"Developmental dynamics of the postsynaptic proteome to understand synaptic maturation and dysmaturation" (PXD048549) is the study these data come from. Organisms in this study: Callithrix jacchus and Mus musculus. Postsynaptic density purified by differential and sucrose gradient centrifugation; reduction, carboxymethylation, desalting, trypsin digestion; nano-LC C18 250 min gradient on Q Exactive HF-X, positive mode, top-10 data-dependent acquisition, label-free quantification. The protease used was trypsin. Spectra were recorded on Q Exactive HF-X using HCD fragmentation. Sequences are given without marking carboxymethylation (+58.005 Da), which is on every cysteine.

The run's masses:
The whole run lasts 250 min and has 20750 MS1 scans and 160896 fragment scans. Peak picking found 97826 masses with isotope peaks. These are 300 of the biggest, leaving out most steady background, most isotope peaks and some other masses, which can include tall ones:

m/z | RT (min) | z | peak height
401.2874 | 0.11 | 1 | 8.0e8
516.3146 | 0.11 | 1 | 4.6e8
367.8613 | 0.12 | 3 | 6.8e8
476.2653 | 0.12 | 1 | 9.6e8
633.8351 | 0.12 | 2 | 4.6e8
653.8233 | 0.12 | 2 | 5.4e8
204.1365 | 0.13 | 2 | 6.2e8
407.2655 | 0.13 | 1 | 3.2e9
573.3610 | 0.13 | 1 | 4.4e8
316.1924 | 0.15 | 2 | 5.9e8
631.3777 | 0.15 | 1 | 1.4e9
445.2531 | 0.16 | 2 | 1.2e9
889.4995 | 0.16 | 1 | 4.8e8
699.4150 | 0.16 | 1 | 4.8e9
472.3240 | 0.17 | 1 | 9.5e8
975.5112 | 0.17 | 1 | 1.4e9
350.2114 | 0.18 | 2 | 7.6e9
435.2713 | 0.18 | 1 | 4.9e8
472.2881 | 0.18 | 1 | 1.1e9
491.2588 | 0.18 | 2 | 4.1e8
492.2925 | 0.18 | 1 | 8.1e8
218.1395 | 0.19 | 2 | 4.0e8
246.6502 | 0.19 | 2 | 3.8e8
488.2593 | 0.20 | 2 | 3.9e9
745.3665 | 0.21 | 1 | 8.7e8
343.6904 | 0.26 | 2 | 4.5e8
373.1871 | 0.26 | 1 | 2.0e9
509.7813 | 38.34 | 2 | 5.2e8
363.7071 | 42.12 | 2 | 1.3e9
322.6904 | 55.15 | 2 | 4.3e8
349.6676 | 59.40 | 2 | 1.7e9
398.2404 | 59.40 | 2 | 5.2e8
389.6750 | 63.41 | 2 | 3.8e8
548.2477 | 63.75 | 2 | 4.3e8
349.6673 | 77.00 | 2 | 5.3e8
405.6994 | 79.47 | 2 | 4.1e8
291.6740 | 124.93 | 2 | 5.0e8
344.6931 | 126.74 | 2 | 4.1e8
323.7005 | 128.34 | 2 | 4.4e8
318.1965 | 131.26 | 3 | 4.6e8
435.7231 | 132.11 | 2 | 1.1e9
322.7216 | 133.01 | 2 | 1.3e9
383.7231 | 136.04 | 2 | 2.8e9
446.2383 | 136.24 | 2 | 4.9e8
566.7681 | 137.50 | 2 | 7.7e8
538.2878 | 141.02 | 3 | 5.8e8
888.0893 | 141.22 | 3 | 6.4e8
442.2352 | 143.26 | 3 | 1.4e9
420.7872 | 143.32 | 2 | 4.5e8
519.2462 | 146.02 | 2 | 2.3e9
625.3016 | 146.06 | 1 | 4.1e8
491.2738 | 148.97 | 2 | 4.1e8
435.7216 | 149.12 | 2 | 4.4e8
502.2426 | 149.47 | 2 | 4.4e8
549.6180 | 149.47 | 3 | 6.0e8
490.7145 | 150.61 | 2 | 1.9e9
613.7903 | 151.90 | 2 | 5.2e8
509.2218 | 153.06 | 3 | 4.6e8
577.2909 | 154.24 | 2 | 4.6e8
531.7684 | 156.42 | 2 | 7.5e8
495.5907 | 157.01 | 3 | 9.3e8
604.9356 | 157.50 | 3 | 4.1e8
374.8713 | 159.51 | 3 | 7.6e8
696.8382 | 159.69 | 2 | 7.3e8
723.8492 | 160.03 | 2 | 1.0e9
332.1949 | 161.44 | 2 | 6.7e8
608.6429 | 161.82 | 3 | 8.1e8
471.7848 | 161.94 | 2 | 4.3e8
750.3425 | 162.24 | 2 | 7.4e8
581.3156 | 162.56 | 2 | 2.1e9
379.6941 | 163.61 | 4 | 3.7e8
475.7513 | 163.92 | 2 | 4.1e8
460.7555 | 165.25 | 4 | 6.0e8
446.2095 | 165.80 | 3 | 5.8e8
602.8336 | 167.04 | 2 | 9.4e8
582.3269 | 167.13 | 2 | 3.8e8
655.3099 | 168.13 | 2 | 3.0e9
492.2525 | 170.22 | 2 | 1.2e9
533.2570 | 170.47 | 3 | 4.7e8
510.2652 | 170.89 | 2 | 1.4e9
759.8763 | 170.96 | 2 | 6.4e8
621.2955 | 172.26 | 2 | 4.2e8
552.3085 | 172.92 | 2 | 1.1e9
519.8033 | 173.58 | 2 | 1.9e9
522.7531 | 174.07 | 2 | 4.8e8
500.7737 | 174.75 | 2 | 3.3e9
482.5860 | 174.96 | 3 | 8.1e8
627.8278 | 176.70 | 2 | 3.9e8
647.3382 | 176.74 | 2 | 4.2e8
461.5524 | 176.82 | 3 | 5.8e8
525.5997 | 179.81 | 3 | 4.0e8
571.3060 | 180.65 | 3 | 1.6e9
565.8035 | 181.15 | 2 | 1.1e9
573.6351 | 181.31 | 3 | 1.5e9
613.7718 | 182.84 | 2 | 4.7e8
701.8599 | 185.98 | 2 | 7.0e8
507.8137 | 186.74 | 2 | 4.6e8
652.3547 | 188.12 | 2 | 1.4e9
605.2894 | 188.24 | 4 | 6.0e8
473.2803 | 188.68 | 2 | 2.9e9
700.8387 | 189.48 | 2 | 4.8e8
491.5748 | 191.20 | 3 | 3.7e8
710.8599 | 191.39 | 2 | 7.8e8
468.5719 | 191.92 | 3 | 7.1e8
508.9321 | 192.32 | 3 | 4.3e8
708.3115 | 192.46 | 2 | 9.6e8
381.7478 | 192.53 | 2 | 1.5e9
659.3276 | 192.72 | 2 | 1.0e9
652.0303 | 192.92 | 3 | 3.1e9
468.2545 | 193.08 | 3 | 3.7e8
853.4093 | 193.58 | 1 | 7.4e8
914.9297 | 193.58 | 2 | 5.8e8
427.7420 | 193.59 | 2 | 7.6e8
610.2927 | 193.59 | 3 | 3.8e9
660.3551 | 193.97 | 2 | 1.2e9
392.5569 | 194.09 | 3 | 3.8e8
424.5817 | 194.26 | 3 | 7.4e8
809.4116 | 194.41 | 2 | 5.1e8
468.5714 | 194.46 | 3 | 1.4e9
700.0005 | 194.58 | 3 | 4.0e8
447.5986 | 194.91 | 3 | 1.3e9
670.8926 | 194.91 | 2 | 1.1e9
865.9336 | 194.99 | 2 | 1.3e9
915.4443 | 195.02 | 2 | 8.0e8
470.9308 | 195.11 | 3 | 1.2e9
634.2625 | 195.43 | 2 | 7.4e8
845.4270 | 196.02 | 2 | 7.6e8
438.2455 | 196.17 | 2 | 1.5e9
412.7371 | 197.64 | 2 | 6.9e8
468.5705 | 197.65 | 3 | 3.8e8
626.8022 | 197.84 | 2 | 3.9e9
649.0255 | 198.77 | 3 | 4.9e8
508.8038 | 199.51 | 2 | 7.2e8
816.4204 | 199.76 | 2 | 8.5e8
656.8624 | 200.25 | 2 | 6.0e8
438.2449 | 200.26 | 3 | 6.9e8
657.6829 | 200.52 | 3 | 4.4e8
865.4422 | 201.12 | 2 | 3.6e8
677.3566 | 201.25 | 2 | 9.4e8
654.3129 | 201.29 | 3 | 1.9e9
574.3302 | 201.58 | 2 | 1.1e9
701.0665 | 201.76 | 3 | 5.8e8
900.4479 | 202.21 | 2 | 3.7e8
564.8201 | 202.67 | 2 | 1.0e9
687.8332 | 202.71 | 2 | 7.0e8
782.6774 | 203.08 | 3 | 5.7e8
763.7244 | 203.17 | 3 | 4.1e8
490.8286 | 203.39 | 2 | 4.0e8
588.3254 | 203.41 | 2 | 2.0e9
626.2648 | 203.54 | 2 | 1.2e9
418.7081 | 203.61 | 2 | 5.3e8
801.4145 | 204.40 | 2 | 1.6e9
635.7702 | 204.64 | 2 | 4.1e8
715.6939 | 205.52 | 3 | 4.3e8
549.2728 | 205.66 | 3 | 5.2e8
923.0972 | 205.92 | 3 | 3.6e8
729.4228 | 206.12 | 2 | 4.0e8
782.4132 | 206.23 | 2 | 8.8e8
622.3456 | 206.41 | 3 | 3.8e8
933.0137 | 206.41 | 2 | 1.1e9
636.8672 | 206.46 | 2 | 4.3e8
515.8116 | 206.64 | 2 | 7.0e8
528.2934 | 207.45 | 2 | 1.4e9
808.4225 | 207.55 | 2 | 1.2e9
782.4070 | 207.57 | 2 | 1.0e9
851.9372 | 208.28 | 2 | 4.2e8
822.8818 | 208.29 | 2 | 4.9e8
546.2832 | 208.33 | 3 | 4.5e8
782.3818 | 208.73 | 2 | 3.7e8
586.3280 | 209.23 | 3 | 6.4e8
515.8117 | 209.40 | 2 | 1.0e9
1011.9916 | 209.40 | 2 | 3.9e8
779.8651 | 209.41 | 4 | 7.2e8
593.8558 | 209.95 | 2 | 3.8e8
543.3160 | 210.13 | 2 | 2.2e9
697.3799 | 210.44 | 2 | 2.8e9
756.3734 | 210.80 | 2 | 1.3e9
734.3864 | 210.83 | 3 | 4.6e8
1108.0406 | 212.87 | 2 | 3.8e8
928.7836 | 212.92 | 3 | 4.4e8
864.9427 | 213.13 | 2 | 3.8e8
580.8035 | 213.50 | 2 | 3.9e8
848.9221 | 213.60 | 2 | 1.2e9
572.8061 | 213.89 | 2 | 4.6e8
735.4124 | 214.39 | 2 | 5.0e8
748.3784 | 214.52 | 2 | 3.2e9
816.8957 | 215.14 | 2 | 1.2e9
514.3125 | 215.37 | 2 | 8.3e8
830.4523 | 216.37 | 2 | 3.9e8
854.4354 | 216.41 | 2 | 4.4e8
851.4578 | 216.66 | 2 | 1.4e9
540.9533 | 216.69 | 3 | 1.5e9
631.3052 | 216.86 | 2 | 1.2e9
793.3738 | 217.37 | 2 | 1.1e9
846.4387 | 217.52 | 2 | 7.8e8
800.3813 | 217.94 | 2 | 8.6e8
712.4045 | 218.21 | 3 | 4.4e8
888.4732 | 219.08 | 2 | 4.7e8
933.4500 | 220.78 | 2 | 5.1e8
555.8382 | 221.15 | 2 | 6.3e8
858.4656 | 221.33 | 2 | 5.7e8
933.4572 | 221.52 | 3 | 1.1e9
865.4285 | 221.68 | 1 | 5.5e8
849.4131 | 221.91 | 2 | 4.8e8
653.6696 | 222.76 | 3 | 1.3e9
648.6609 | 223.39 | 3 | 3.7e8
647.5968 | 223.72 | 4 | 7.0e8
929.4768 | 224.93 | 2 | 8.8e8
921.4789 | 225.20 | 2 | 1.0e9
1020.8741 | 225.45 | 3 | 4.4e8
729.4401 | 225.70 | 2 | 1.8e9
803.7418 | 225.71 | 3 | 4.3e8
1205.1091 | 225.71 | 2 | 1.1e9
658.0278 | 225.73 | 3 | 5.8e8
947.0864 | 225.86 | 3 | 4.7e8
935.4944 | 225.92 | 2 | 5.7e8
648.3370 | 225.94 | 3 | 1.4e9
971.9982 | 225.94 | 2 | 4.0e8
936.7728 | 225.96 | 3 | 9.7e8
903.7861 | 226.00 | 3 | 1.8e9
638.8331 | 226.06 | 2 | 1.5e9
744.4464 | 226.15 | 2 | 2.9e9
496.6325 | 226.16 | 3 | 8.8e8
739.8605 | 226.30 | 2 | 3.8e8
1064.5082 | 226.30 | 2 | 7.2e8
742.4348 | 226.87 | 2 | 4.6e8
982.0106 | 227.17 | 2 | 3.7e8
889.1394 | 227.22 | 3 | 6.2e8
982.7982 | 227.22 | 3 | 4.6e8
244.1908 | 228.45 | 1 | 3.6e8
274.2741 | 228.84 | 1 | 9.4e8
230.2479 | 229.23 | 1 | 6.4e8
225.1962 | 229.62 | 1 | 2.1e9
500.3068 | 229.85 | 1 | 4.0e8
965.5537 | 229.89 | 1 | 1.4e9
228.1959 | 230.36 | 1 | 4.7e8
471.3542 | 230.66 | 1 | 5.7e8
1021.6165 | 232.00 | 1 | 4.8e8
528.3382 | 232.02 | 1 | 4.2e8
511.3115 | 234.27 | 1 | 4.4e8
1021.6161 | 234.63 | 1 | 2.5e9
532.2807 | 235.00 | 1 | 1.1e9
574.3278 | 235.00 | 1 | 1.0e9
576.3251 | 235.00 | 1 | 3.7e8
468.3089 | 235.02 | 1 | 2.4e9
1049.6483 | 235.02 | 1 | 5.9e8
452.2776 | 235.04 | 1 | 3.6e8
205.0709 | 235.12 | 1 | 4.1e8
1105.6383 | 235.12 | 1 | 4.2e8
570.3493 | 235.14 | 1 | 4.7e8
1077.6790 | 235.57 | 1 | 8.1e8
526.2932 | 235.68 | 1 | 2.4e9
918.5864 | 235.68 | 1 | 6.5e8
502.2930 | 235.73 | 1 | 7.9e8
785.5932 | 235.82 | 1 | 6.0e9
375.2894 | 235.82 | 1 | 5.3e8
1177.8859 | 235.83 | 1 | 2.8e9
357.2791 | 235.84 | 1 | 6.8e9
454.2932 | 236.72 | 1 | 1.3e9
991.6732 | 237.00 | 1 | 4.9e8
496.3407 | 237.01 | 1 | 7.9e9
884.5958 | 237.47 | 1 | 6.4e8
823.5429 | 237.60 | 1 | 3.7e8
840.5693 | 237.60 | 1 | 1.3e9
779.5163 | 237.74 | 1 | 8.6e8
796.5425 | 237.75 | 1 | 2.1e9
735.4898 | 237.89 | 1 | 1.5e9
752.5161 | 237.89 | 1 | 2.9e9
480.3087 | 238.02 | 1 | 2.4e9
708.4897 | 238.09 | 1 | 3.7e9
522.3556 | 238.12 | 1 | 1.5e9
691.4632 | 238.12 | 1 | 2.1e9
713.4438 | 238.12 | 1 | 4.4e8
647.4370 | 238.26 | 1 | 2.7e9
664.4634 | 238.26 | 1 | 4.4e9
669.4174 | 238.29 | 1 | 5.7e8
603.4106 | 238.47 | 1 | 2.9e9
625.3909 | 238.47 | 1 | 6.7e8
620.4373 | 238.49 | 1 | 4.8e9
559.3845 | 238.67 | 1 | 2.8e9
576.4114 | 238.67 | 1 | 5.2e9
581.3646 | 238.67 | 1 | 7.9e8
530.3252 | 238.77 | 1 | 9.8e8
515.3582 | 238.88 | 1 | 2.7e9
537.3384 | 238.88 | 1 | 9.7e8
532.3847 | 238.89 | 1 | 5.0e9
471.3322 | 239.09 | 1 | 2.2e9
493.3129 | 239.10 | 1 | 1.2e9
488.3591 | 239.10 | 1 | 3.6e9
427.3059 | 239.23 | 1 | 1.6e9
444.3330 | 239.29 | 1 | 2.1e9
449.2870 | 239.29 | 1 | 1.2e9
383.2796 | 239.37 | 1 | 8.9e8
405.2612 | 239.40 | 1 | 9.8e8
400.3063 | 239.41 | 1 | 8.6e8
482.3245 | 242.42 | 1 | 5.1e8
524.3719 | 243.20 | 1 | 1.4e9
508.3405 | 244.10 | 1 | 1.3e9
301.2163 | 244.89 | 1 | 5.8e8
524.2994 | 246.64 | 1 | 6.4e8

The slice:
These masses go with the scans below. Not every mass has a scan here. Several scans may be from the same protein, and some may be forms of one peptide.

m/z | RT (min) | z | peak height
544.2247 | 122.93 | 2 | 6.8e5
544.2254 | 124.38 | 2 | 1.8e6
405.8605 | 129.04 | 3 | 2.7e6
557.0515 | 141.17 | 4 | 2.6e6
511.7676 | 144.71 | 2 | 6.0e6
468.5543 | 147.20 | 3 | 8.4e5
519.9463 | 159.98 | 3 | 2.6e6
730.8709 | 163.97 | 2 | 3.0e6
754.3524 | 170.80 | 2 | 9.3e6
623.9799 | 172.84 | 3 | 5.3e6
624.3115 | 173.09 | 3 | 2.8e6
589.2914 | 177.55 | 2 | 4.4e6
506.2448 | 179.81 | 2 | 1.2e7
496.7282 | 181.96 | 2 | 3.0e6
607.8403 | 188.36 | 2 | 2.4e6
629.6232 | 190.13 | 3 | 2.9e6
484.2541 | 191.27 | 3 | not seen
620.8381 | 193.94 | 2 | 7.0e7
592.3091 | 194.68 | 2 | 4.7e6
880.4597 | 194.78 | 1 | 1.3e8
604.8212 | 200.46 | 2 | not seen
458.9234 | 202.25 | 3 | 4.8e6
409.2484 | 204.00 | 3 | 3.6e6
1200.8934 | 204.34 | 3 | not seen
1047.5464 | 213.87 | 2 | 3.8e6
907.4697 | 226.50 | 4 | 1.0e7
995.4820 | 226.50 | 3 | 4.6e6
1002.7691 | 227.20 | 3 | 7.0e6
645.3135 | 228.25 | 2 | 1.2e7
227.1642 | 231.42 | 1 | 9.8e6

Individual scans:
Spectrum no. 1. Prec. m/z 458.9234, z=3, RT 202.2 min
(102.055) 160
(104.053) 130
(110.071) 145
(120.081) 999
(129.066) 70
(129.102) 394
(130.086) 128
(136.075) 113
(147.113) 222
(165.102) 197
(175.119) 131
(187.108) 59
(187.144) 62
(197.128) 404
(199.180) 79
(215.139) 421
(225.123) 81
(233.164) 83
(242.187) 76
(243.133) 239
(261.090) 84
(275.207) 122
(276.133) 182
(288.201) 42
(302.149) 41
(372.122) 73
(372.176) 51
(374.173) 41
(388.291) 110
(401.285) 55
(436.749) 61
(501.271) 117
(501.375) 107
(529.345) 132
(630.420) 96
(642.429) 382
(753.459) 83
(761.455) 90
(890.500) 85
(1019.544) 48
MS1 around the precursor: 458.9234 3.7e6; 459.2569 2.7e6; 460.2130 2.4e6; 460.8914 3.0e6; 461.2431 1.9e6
Ions assigned: 147.113: y1 | 275.207: y2 | 388.291: y3 | 501.375: y4 | 630.420: y5 | 761.455: y6 | 890.500: y7 | 1019.544: y8 | 243.133: b2 | 129.102: y1-H2O | 130.086: y1-NH3 | 436.749: y7-H2O^2+ | 501.271: y8-H2O^2+ | 225.123: b2-H2O | 102.055: a1 | 215.139: a2 | 372.176: int. LEE | 374.173: int. MEI | 104.053: imm. M
ID: ELLEEMEILKK
Match probability: 99%
Competing matches: n/a
From: Serine/threonine-protein kinase MRCK beta (CDC42BPB, A0A8I3WDP2)

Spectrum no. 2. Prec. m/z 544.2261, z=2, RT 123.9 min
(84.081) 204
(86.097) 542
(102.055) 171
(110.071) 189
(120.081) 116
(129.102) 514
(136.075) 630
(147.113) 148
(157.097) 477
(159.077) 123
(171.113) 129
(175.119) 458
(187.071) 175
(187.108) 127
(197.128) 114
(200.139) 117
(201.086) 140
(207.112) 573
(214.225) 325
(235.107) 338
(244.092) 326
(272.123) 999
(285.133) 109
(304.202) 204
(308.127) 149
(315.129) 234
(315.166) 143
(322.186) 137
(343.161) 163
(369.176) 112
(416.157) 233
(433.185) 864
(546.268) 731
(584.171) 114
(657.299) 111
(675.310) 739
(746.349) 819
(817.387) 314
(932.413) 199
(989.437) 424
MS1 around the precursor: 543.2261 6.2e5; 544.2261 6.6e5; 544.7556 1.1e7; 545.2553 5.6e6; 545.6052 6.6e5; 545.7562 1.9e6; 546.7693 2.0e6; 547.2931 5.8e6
Ions assigned: 147.113: y1 | 308.127: y2 | 584.171: y4 | 235.107: b2 | 129.102: y1-H2O | 207.112: a2 | 84.081: imm. K-NH3 | 136.075: imm. Y
ID: AYAVVCDCK
Match probability: 99%
Competing matches: n/a
From: Serine/threonine-protein kinase MRCK beta (CDC42BPB, A0A8I3WDP2)

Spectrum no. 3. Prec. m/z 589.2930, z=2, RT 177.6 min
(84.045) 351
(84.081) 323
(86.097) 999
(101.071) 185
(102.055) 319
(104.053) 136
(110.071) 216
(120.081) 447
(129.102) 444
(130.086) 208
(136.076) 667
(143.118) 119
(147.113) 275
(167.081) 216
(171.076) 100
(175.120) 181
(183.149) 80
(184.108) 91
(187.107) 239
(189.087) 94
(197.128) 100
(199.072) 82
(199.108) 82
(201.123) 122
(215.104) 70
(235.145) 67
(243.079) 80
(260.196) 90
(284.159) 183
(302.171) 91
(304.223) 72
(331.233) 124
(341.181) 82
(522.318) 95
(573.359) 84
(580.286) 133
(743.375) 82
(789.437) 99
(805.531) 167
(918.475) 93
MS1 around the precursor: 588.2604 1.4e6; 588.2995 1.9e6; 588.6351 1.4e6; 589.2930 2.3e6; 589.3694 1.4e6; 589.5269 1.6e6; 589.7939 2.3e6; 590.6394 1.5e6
Ions assigned: 147.113: y1 | 260.196: y2 | 331.233: y3 | 573.359: y5 | 789.437: y7 | 918.475: y8 | 129.102: y1-H2O | 130.086: y1-NH3 | 243.079: b2-NH3 | 101.071: a1 | 580.286: prec-H2O^2+ | 84.045: imm. E-H2O | 84.081: imm. K-NH3 | 86.097: imm. L/I | 102.055: imm. E | 104.053: imm. M
ID: QMESELEALK
Match probability: 99%
Competing matches: n/a
From: Serine/threonine-protein kinase MRCK beta (CDC42BPB, A0A8I3WDP2)

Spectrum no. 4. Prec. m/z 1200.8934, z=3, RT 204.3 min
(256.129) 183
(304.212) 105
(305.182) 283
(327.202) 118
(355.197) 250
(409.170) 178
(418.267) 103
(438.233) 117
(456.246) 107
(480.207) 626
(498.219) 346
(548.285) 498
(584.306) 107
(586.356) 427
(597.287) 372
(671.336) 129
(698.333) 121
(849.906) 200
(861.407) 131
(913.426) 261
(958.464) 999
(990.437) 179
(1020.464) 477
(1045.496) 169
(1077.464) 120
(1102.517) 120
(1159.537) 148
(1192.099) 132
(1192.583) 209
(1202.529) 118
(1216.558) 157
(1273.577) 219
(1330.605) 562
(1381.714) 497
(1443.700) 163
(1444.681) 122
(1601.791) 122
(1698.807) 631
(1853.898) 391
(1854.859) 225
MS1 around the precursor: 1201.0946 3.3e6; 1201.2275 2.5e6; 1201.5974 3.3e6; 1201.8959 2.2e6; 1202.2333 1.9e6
Ions assigned: 305.182: y3 | 418.267: y4 | 586.356: y6 | 861.407: y9 | 958.464: y10 | 1045.496: y11 | 1102.517: y12 | 1159.537: y13 | 1216.558: y14 | 1273.577: y15 | 1330.605: y16 | 1443.700: y17 | 1698.807: y20 | 849.906: y20^2+ | 498.219: b5 | 597.287: b6 | 698.333: b7 | 913.426: b9 | 409.170: b4-H2O | 480.207: b5-H2O | 1192.583: b12-H2O | 256.129: int. PSA | 355.197: int. PSAV | 456.246: int. PSAVT | 584.306: int. PSAVTQ
ID: (ac)-AEPSAVTQSPSISSSSSGAEPSALGGGGGSPGGCPALGTK
Match probability: 90%
Competing matches: n/a
From: Reticulon (RTN3, F6XMV5)

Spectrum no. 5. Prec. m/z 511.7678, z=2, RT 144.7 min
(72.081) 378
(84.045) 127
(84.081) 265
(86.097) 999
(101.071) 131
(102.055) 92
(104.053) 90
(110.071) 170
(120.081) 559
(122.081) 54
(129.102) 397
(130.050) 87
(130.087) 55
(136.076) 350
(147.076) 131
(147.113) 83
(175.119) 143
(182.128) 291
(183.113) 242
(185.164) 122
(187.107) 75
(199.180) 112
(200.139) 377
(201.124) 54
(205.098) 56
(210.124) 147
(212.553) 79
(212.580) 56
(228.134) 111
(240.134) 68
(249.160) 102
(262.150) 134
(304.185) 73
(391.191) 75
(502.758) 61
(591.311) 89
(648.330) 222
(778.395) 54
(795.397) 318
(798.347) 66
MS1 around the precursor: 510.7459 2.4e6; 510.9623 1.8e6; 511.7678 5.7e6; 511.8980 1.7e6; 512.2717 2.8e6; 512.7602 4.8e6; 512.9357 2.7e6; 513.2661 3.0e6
Ions assigned: 175.119: y1 | 262.150: y2 | 391.191: y3 | 591.311: y5 | 648.330: y6 | 795.397: y7 | 228.134: b2 | 210.124: b2-H2O | 101.071: a1 | 200.139: a2 | 502.758: prec-H2O^2+ | 183.113: int. SL-H2O | 201.124: int. SL | 205.098: int. FG | 72.081: imm. V | 84.045: imm. E-H2O | 86.097: imm. L/I | 102.055: imm. E | 120.081: imm. F
ID: QVFGSLESR
Match probability: 99%
Competing matches: n/a
From: Paraneoplastic antigen Ma2 (PNMA2, F7I4S2)

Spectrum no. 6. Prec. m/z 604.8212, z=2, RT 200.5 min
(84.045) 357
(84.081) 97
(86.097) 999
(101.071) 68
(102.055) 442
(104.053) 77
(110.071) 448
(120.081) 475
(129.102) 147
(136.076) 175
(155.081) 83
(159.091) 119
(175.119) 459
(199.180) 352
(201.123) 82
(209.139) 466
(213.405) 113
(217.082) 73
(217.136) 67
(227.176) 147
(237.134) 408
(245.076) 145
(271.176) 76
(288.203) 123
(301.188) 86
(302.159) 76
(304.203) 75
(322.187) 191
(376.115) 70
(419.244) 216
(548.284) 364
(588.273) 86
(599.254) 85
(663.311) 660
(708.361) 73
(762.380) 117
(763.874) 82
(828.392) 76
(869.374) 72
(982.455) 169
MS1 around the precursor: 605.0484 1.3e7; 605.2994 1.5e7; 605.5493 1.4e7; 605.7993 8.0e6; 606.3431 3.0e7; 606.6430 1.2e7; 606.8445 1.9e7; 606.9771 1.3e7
Ions assigned: 175.119: y1 | 708.361: y5 | 869.374: y6 | 982.455: y7 | 548.284: y8^2+ | 227.176: b2 | 199.180: a2 | 84.045: imm. E-H2O | 86.097: imm. L/I | 101.071: imm. Q | 102.055: imm. E | 136.076: imm. Y
ID: LILCYEIQR
Match probability: 98%
Competing matches: n/a
From: Serine/threonine-protein kinase MRCK beta (CDC42BPB, A0A8I3WDP2)

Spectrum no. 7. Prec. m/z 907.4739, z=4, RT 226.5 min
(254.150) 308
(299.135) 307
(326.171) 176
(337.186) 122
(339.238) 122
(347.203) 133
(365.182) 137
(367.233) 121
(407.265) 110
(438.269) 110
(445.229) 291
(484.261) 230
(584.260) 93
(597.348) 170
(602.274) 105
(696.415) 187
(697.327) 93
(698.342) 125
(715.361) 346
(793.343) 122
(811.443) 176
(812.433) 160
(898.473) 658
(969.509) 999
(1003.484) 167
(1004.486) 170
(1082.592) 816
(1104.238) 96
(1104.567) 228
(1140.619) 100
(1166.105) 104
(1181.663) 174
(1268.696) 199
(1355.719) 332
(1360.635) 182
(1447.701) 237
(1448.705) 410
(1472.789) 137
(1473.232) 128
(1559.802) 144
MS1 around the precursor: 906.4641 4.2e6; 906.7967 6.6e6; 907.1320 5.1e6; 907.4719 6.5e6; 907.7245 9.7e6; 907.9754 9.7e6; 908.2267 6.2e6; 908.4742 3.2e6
Ions assigned: 347.203: y3 | 484.261: y4 | 597.348: y5 | 696.415: y6 | 811.443: y7 | 898.473: y8 | 1082.592: y10 | 1268.696: y12 | 1355.719: y13 | 1166.105: y21^2+ | 1104.238: y31^3+ | 969.509: b10 | 1181.663: b12 | 299.135: b3-H2O | 254.150: int. PGV | 367.233: int. PGVI | 438.269: int. PGVIA | 1104.567: y31^3+ M+1
ID: STQPGVIASQVLDLRDEEFSVSSVLASDVIHATR
Match probability: 90%
Competing matches: n/a
From: Serine/threonine-protein kinase MRCK beta (CDC42BPB, A0A8I3WDP2)

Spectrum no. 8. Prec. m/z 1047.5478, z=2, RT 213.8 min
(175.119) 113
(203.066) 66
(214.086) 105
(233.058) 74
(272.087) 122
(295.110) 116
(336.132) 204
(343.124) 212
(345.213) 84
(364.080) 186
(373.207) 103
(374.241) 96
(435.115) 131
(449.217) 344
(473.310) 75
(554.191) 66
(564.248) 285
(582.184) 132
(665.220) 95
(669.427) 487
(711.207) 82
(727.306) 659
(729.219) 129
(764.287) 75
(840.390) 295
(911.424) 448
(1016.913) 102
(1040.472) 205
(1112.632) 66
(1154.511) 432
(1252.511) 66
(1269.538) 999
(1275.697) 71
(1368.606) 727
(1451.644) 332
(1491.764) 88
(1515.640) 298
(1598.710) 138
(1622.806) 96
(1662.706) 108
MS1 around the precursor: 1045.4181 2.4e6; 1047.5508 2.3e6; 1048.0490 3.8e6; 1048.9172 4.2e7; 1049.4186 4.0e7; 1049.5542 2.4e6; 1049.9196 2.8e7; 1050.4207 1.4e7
Ions assigned: 374.241: y3 | 473.310: y4 | 669.427: y6 | 1112.632: y10 | 1275.697: y11 | 1491.764: y13 | 1622.806: y14 | 373.207: b4 | 345.213: a4
ID: TTGLVMSEYNSEIPVVNLK
Match probability: 90%
Competing matches: n/a
From: Reticulon (RTN3, F6XMV5)

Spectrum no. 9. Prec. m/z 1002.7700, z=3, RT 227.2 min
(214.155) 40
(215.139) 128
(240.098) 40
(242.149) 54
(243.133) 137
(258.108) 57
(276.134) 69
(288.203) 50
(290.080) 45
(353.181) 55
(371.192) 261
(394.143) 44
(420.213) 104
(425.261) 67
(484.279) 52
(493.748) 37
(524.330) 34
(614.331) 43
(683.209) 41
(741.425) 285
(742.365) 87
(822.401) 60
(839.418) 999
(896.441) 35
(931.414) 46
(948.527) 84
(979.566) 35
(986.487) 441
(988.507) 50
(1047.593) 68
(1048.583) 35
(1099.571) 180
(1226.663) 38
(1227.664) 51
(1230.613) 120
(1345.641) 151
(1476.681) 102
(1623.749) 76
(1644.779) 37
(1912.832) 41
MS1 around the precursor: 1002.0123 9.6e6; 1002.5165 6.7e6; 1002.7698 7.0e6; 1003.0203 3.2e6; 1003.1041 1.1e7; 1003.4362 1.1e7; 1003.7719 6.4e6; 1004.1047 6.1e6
Ions assigned: 288.203: y2 | 425.261: y3 | 524.330: y4 | 742.365: y6 | 839.418: y7 | 420.213: y7^2+ | 986.487: y8 | 493.748: y8^2+ | 1099.571: y9 | 1230.613: y10 | 1345.641: y11 | 1476.681: y12 | 1623.749: y13 | 1912.832: y15 | 243.133: b2 | 371.192: b3 | 484.279: b4 | 931.414: b9 | 353.181: b3-H2O | 215.139: a2 | 214.155: int. QL-CO | 240.098: int. EQ-H2O | 242.149: int. QL | 258.108: int. EQ | 276.134: int. QF | 290.080: int. CQ | 394.143: int. FMD
ID: IEQLCSGAAYCQFMDMLFPGCVHLR
Match probability: 99%
Competing matches: n/a
From: Microtubule-associated protein RP/EB family member 3 (Mapre3, Q6PER3, Mus musculus)

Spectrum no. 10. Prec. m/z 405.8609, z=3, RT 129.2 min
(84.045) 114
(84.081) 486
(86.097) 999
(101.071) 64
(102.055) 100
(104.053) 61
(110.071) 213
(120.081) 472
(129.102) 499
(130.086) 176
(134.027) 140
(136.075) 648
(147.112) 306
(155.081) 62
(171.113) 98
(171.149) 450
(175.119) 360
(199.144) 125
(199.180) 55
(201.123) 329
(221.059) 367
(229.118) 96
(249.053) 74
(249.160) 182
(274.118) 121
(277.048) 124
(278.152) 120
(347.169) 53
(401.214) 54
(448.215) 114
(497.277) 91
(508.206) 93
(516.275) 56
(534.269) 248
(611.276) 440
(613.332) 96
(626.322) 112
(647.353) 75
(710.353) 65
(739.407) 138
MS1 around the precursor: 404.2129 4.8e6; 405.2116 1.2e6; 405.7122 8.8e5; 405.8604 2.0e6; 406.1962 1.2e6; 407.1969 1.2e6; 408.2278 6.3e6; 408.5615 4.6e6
Ions assigned: 147.112: y1 | 497.277: y4 | 626.322: y5 | 739.407: y6 | 249.053: b2 | 129.102: y1-H2O | 130.086: y1-NH3 | 221.059: a2 | 84.045: imm. E-H2O | 84.081: imm. K-NH3 | 86.097: imm. L/I | 102.055: imm. E | 110.071: imm. H
ID: SCDILEHNVK
Match probability: 99%
Competing matches: n/a
From: Reticulon (RTN3, F6XMV5)

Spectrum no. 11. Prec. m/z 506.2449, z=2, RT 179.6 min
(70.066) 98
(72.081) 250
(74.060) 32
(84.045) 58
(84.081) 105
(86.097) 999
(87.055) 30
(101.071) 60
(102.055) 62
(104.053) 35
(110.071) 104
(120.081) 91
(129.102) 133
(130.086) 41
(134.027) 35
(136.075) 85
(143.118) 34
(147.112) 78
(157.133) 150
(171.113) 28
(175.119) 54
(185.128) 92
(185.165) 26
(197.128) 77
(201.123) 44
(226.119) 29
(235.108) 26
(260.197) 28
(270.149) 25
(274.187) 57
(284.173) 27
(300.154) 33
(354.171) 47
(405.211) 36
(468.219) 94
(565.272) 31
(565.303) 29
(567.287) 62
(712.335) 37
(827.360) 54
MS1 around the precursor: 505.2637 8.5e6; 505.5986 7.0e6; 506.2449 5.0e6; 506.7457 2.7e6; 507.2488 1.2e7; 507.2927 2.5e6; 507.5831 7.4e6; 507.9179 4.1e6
Ions assigned: 147.112: y1 | 260.197: y2 | 712.335: y6 | 827.360: y7 | 185.128: b2 | 300.154: b3 | 129.102: y1-H2O | 130.086: y1-NH3 | 157.133: a2 | 84.081: imm. K-NH3 | 86.097: imm. L/I | 120.081: imm. F
ID: LADFGSCLK
Match probability: 99%
Competing matches: n/a
From: Serine/threonine-protein kinase MRCK beta (CDC42BPB, A0A8I3WDP2) (or a close relative)

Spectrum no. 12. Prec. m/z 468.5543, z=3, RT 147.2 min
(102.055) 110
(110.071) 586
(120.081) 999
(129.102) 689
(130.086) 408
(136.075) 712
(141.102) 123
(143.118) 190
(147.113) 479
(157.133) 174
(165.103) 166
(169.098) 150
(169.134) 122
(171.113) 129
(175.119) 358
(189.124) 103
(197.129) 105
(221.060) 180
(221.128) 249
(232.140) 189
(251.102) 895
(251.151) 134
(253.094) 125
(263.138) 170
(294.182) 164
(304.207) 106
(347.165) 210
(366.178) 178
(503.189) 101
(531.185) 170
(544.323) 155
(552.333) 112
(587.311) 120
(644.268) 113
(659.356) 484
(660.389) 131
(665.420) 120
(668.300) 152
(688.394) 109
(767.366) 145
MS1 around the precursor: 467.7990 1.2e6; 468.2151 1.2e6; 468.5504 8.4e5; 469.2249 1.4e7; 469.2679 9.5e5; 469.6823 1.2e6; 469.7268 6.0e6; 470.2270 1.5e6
Ions assigned: none made
ID: unknown

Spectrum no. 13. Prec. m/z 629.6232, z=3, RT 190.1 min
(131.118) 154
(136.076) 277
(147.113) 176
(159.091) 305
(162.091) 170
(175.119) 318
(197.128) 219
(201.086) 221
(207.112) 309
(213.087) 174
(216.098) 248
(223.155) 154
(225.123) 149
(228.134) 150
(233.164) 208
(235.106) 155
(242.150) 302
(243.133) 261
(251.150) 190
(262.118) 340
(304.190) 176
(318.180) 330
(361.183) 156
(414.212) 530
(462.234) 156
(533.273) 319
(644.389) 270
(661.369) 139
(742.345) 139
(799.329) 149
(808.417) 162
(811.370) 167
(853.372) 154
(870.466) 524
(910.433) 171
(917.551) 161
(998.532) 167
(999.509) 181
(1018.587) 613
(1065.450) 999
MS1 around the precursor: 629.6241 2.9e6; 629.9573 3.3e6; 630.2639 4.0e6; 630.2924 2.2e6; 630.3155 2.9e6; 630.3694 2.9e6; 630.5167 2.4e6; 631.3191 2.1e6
Ions assigned: 147.113: y1 | 853.372: y7 | 1065.450: y9 | 235.106: b2 | 462.234: b5 | 207.112: a2
ID: FSGAVFNVPDTCDNSKK
Match probability: 90%
Competing matches: n/a
From: Serine/threonine-protein kinase MRCK beta (CDC42BPB, A0A8I3WDP2)

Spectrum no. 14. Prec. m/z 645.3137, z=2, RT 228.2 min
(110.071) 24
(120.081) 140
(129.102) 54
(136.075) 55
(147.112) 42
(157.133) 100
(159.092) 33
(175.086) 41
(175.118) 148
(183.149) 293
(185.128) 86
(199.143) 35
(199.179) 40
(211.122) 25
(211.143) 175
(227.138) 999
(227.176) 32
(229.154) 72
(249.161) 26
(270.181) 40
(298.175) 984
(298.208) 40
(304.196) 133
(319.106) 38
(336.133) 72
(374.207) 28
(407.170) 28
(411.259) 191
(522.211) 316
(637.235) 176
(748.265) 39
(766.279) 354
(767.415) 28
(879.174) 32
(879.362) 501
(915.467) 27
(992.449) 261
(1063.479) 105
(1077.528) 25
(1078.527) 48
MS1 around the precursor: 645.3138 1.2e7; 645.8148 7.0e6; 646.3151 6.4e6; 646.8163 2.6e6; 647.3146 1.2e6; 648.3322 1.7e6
Ions assigned: 175.118: y1 | 336.133: y2 | 522.211: y3 | 637.235: y4 | 766.279: y5 | 879.362: y6 | 992.449: y7 | 1063.479: y8 | 227.138: b2 | 298.175: b3 | 411.259: b4 | 319.106: y2-NH3 | 748.265: y5-H2O | 199.143: a2 | 270.181: a3 | 157.133: int. LA-CO | 185.128: int. LA | 199.179: int. LL-CO | 227.176: int. LL | 159.092: imm. W
ID: (ac)-ALALLEDWCR
Match probability: 99%
Competing matches: n/a
From: Paraneoplastic antigen Ma2 (PNMA2, F7I4S2)

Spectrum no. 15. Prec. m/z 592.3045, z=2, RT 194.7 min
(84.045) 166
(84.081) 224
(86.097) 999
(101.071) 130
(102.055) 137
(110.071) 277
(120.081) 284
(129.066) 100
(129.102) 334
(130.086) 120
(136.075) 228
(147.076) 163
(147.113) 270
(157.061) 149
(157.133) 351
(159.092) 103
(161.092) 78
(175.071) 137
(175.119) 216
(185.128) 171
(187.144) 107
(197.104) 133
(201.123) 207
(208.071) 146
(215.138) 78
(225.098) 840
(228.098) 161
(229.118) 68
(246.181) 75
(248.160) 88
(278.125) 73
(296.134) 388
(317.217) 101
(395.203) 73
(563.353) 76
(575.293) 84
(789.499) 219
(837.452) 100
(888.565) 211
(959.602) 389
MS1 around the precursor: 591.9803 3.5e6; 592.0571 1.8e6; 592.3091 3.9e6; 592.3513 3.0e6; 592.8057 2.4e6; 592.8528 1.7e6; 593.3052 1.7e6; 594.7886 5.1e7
Ions assigned: 147.113: y1 | 246.181: y2 | 317.217: y3 | 563.353: y5 | 837.452: y7 | 175.071: b2 | 129.102: y1-H2O | 130.086: y1-NH3 | 157.061: b2-H2O | 228.098: b3-H2O | 147.076: a2 | 84.081: imm. K-NH3 | 86.097: imm. L/I | 120.081: imm. F
ID: SSATCLFVAVK
Match probability: 99%
Competing matches: n/a
From: Serine/threonine-protein kinase MRCK beta (CDC42BPB, A0A8I3WDP2)
Another precursor seems to contribute: SHAVFQIILR, 2+, precursor 592.35. Ions: 175.119: y1 | 225.098: b2 | 296.134: b3 | 395.203: b4 | 789.499: y6 | 888.565: y7 | 959.602: y8

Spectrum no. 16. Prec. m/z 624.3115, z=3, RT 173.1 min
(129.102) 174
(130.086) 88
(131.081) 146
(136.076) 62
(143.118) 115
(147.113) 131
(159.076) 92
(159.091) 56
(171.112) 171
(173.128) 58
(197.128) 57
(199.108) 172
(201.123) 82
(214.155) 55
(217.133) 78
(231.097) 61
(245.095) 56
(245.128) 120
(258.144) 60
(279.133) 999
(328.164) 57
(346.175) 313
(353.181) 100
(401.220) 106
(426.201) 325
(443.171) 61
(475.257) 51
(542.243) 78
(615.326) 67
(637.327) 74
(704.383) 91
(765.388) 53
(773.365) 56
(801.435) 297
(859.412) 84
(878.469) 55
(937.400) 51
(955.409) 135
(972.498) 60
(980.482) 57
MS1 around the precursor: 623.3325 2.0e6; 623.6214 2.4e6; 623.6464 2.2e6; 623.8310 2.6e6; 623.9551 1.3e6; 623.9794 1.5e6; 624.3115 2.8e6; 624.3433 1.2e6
Ions assigned: 147.113: y1 | 704.383: y6 | 801.435: y7 | 401.220: y7^2+ | 159.076: b2 | 955.409: b9 | 129.102: y1-H2O | 130.086: y1-NH3 | 937.400: b9-H2O | 131.081: a2 | 258.144: int. ASV | 542.243: int. PSEEV
ID: SASVQHDTELPSEEVLK via the M+2 peak
Match probability: 90%
Competing matches: n/a
From: Reticulon (RTN3, F6XMV5)

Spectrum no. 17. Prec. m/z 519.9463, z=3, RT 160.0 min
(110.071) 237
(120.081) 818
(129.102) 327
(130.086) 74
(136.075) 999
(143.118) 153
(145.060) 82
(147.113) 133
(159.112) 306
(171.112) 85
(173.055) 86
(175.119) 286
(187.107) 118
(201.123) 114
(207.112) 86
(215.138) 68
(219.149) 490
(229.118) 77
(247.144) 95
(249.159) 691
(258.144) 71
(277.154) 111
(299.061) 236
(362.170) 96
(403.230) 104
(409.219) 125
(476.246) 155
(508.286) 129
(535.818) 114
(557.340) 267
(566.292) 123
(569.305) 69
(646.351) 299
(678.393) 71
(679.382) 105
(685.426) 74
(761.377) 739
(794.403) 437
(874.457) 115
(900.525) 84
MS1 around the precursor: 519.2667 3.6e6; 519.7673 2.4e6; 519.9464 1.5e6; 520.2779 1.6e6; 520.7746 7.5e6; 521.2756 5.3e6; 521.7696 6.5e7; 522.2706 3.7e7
Ions assigned: 175.119: y1 | 557.340: y5 | 900.525: y8 | 535.818: y10^2+ | 173.055: b2 | 145.060: a2
ID: N(deam)GSDLGISQKPTAIR
Match probability: 90%
Competing matches: n/a
From: Reticulon (RTN3, F6XMV5)

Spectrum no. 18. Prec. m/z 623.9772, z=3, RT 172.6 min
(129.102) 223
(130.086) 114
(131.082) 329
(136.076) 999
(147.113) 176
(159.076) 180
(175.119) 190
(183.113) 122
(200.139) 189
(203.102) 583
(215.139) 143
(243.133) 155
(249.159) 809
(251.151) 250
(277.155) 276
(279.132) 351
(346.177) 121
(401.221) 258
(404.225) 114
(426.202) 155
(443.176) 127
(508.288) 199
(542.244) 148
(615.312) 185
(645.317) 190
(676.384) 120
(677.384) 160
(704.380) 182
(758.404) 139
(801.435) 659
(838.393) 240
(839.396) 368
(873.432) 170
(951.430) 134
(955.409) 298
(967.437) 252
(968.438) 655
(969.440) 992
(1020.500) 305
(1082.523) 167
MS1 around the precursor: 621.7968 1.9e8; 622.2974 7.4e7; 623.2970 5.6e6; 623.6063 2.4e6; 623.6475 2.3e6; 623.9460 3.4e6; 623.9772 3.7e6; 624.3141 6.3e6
Ions assigned: 147.113: y1 | 704.380: y6 | 801.435: y7 | 401.221: y7^2+ | 159.076: b2 | 955.409: b9 | 129.102: y1-H2O | 130.086: y1-NH3 | 131.082: a2
ID: SASVQHDTELPSEEVLK via the M+1 peak
Match probability: 90%
Competing matches: n/a
From: Reticulon (RTN3, F6XMV5)

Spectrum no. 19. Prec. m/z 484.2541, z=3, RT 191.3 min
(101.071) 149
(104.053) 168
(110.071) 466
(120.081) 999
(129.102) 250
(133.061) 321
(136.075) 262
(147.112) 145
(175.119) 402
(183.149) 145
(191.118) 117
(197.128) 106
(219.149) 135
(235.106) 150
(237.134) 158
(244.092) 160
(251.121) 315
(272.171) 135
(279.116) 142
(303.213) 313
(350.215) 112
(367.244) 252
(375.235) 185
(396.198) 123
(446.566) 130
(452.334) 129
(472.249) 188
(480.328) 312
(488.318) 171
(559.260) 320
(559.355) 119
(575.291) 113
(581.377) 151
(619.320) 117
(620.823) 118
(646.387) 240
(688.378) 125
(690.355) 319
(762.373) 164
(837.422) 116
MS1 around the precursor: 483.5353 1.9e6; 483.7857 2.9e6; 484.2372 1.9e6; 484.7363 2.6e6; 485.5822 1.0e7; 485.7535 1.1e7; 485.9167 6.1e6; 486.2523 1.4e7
Ions assigned: 175.119: y1 | 375.235: y3 | 488.318: y4 | 559.355: y5 | 646.387: y6 | 396.198: b4-H2O | 559.260: b5-H2O | 104.053: imm. M | 136.075: imm. Y
ID: EAGRYPMSALLSR
Match probability: 90%
Competing matches: n/a
From: Reticulon (RTN3, F6XMV5)

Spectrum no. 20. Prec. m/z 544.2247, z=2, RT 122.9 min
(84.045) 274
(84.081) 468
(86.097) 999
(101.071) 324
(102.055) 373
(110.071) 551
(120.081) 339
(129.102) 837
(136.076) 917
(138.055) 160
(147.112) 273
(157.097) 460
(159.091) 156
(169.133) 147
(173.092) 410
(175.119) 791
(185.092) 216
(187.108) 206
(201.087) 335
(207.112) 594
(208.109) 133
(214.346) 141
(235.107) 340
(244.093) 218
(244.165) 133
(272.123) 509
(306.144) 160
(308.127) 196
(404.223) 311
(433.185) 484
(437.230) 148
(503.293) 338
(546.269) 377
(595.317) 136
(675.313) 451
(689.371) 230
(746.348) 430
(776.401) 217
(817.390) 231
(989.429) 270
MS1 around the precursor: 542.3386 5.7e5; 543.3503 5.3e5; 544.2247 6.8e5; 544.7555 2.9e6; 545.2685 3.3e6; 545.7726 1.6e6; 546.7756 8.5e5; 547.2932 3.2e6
The same precursor as scan 2. Recurring here: scan 2's b2, y1 and y2.
Ions assigned: 147.112: y1 | 308.127: y2 | 235.107: b2 | 306.144: b3 | 129.102: y1-H2O | 207.112: a2 | 84.081: imm. K-NH3 | 136.076: imm. Y
ID: AYAVVCDCK
Match probability: 98%
Competing matches: n/a
From: Serine/threonine-protein kinase MRCK beta (CDC42BPB, A0A8I3WDP2)

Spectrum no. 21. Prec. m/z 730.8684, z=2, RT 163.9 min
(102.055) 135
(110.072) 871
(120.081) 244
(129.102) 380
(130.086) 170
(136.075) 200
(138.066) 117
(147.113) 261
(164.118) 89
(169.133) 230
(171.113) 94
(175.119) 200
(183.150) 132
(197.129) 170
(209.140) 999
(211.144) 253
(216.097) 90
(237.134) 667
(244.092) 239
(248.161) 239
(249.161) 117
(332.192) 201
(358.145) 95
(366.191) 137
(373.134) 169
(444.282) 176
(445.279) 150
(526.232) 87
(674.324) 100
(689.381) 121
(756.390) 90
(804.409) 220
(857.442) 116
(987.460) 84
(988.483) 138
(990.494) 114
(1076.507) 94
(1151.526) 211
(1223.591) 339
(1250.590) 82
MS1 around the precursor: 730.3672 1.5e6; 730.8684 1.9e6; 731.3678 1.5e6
Ions assigned: 147.113: y1 | 248.161: y2 | 444.282: y4 | 689.381: y7 | 804.409: y8 | 1151.526: y11 | 1250.590: y12 | 674.324: y13^2+ | 211.144: b2 | 129.102: y1-H2O | 130.086: y1-NH3 | 183.150: a2 | 358.145: int. PVC
ID: IPVCSVN(deam)GSTPVTK
Match probability: 99%
Competing matches: n/a
From: Reticulon (RTN3, F6XMV5)

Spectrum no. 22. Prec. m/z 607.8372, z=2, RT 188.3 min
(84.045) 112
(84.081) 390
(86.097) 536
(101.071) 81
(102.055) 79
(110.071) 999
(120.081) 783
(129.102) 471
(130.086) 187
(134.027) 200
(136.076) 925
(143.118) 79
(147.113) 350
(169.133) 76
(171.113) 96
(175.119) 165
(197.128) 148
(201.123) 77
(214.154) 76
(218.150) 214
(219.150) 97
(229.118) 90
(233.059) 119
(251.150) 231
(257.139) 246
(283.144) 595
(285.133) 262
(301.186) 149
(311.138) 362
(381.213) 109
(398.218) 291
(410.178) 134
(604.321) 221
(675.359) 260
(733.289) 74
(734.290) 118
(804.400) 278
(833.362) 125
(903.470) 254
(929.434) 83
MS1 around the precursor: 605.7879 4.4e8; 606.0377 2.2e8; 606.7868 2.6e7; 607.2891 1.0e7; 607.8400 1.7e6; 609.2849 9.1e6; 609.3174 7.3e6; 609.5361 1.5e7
Ions assigned: 175.119: y1 | 171.113: b2 | 143.118: a2 | 86.097: imm. L/I
ID: AVLTAAIVDADR
Match probability: 45%
Competing matches: n/a
From: Serine/threonine-protein kinase MRCK beta (CDC42BPB, A0A8I3WDP2), if the peptide is right

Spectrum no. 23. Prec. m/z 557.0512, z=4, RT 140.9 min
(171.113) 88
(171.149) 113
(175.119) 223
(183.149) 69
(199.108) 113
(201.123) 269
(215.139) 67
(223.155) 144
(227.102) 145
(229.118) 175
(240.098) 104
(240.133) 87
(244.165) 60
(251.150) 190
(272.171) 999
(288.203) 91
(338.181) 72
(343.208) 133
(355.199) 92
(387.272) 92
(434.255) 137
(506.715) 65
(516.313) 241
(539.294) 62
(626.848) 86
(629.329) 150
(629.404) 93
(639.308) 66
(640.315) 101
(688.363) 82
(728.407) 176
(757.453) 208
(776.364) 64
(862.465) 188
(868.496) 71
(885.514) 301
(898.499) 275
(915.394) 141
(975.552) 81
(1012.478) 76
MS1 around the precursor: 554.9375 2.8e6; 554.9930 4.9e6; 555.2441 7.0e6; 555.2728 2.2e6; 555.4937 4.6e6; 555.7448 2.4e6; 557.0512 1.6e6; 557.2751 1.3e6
Ions assigned: 244.165: y2 | 688.363: y6 | 898.499: y8 | 626.848: y11^2+
ID: QSDKVSEVVPEKPITTQNPK via the M+1 peak
Match probability: 60%
Competing matches: n/a
From: Reticulon (RTN3, F6XMV5), if the peptide is right

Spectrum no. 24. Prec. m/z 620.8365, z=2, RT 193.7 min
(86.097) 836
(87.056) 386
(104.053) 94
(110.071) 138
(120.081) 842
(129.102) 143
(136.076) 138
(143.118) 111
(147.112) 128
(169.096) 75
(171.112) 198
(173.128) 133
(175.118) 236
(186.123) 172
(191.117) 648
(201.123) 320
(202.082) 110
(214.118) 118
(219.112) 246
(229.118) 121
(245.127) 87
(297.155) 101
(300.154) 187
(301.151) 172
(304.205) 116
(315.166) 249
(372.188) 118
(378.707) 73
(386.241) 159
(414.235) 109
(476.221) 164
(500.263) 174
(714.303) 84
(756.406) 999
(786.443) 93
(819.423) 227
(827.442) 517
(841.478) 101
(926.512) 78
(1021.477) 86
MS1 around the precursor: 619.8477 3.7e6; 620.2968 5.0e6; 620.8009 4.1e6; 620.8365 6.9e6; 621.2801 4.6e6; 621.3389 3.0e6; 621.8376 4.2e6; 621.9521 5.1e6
Ions assigned: 175.118: y1 | 756.406: y6 | 378.707: y6^2+ | 827.442: y7 | 926.512: y8 | 201.123: b2 | 315.166: b3 | 414.235: b4 | 297.155: b3-H2O | 173.128: a2 | 386.241: a4 | 143.118: int. VA-CO | 169.096: int. AP | 171.112: int. VA | 186.123: int. NV-CO | 202.082: int. SN | 214.118: int. NV | 301.151: int. SNV | 372.188: int. SNVA | 86.097: imm. L/I | 87.056: imm. N
ID: LSNVAPPCILR
Match probability: 90%
Competing matches: n/a
From: Microtubule-associated protein RP/EB family member 3 (Mapre3, Q6PER3, Mus musculus)

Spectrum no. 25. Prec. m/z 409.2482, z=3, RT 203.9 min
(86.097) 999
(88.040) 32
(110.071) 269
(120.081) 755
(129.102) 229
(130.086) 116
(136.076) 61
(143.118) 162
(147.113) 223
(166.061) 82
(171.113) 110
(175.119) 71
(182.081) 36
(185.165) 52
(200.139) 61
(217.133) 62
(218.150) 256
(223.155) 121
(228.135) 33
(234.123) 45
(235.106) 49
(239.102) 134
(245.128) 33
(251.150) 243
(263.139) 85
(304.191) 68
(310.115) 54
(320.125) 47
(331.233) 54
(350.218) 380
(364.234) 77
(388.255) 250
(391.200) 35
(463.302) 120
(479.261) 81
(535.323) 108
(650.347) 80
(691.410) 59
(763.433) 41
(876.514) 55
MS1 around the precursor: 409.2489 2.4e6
Ions assigned: 147.113: y1 | 218.150: y2 | 331.233: y3 | 388.255: y4 | 535.323: y5 | 650.347: y6 | 763.433: y7 | 876.514: y8 | 350.218: b3 | 463.302: b4 | 691.410: b6 | 129.102: y1-H2O | 130.086: y1-NH3 | 200.139: y2-H2O | 185.165: a2 | 143.118: int. GL-CO | 171.113: int. GL | 223.155: int. IH-CO | 251.150: int. IH | 320.125: int. DFG | 364.234: int. IHI | 479.261: int. HIID | 86.097: imm. L/I | 88.040: imm. D | 110.071: imm. H | 120.081: imm. F
ID: VIHIIDFGLAK
Match probability: 99%
Competing matches: n/a
From: Casein kinase I isoform gamma-3 (Csnk1g3, Q8C4X2, Mus musculus) (or a close relative)

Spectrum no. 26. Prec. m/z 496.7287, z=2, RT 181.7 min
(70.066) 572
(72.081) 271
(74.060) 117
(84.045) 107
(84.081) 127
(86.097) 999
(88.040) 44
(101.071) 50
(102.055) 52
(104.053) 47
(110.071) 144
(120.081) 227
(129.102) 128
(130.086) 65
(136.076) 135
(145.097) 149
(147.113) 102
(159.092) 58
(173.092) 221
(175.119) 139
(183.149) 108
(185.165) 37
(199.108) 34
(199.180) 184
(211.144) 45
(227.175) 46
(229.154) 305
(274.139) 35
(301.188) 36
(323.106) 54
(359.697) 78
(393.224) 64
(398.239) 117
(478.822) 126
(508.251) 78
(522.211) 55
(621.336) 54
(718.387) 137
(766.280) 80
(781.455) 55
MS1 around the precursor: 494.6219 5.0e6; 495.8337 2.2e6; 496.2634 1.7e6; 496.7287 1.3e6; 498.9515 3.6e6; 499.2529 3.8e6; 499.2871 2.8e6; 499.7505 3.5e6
Compared with scan 14, the neutral mass is about 297.17 Da lighter. The peaks in common include scan 14's y1, y3 and y5.
Ions assigned: 175.119: y1 | 522.211: y3 | 766.280: y5 | 227.175: b2 | 199.180: a2 | 84.045: imm. E-H2O | 86.097: imm. L/I | 88.040: imm. D | 102.055: imm. E | 159.092: imm. W
ID: LLEDWCR
Match probability: 75%
Competing matches: n/a
From: Paraneoplastic antigen Ma2 (PNMA2, F7I4S2) (or a close relative), if the peptide is right
Another precursor seems to contribute: TATPLDAFR, 2+, precursor 496.26. Ions: 173.092: b2 | 274.139: b3 | 393.224: y3 | 508.251: y4 | 621.336: y5 | 718.387: y6

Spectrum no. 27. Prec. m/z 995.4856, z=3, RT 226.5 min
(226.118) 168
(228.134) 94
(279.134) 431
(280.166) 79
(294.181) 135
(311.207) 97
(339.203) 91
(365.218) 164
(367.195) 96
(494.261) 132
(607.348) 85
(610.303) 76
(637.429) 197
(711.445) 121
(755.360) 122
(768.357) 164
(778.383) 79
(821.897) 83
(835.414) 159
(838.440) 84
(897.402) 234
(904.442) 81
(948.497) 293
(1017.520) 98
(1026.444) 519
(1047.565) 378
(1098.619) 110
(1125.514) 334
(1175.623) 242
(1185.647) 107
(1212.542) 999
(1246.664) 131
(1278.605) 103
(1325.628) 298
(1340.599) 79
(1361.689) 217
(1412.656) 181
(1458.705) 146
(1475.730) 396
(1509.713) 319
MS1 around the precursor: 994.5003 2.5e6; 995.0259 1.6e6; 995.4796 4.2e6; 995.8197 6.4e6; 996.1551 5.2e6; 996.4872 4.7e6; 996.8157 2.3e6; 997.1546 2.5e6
Ions assigned: 294.181: y2 | 365.218: y3 | 494.261: y4 | 607.348: y5 | 768.357: y6 | 897.402: y7 | 1026.444: y8 | 1125.514: y9 | 1212.542: y10 | 1325.628: y11 | 1412.656: y12 | 1509.713: y13 | 755.360: y13^2+ | 226.118: b3 | 339.203: b4 | 835.414: b8 | 948.497: b9 | 1047.565: b10 | 1175.623: b11 | 1246.664: b12 | 1361.689: b13 | 1475.730: b14 | 1458.705: b14-NH3 | 778.383: b15-NH3^2+ | 821.897: b16-NH3^2+ | 311.207: a4 | 228.134: int. VQ
ID: GPALDLMHIVQADNPSISVEECLEAFK
Match probability: 99%
Competing matches: n/a
From: Paraneoplastic antigen Ma2 (PNMA2, F7I4S2)

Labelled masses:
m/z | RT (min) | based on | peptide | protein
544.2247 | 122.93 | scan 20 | AYAVVCDCK | CDC42BPB
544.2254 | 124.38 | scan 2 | AYAVVCDCK | CDC42BPB
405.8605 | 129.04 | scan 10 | SCDILEHNVK | RTN3
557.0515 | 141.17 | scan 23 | QSDKVSEVVPEKPITTQNPK via the M+1 peak (uncertain) | RTN3, if the peptide is right
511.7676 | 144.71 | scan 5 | QVFGSLESR | PNMA2
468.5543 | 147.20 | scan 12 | unknown | -
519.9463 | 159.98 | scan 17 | N(deam)GSDLGISQKPTAIR | RTN3
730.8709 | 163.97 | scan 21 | IPVCSVN(deam)GSTPVTK | RTN3
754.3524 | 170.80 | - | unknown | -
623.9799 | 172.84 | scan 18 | SASVQHDTELPSEEVLK via the M+1 peak | RTN3
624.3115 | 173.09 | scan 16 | SASVQHDTELPSEEVLK via the M+2 peak | RTN3
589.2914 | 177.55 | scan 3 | QMESELEALK | CDC42BPB
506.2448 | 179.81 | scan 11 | LADFGSCLK | CDC42BPB (or a close relative)
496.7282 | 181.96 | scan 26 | LLEDWCR (uncertain) | PNMA2 (or a close relative), if the peptide is right
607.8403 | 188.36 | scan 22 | AVLTAAIVDADR (only a guess) | CDC42BPB, if the peptide is right
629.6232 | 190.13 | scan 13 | FSGAVFNVPDTCDNSKK | CDC42BPB
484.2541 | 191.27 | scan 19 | EAGRYPMSALLSR | RTN3
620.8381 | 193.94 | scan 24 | LSNVAPPCILR | Mapre3
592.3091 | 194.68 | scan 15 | SSATCLFVAVK | CDC42BPB
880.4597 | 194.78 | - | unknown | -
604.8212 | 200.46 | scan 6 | LILCYEIQR | CDC42BPB
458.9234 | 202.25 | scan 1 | ELLEEMEILKK | CDC42BPB
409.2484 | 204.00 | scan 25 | VIHIIDFGLAK | Csnk1g3 (or a close relative)
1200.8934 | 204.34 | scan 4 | (ac)-AEPSAVTQSPSISSSSSGAEPSALGGGGGSPGGCPALGTK | RTN3
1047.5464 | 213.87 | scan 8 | TTGLVMSEYNSEIPVVNLK | RTN3
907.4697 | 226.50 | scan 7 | STQPGVIASQVLDLRDEEFSVSSVLASDVIHATR | CDC42BPB
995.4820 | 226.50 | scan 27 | GPALDLMHIVQADNPSISVEECLEAFK | PNMA2
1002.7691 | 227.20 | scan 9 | IEQLCSGAAYCQFMDMLFPGCVHLR | Mapre3
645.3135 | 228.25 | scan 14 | (ac)-ALALLEDWCR | PNMA2
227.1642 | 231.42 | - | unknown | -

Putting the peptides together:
- Scans 1, 2, 3, 6, 7, 11, 13, 15 and 20: 8 peptides of Serine/threonine-protein kinase MRCK beta (CDC42BPB, A0A8I3WDP2). These scans cover residues 216-224, 656-665, 920-930, 1134-1142, 1153-1186, 1356-1366, 1368-1376 and 1546-1562 of its 1728 residues. 1 of the peptides could also come from a close relative. Scan 22 may belong here too.
- Scans 4, 8, 10, 16, 17, 18, 19 and 21: 7 peptides of Reticulon (RTN3, F6XMV5). These scans cover residues 2-41, 302-314, 363-381, 388-401, 765-781 and 795-819 of its 1038 residues. Scan 23 may belong here too.
- Scans 5, 14 and 27: 3 peptides of Paraneoplastic antigen Ma2 (PNMA2, F7I4S2). These scans cover residues 2-11 and 212-247 of its 364 residues. Scan 26 may belong here too.
- Scans 9 and 24: 2 peptides of Microtubule-associated protein RP/EB family member 3 (Mapre3, Q6PER3, Mus musculus). These scans cover residues 35-59 and 175-185 of its 281 residues.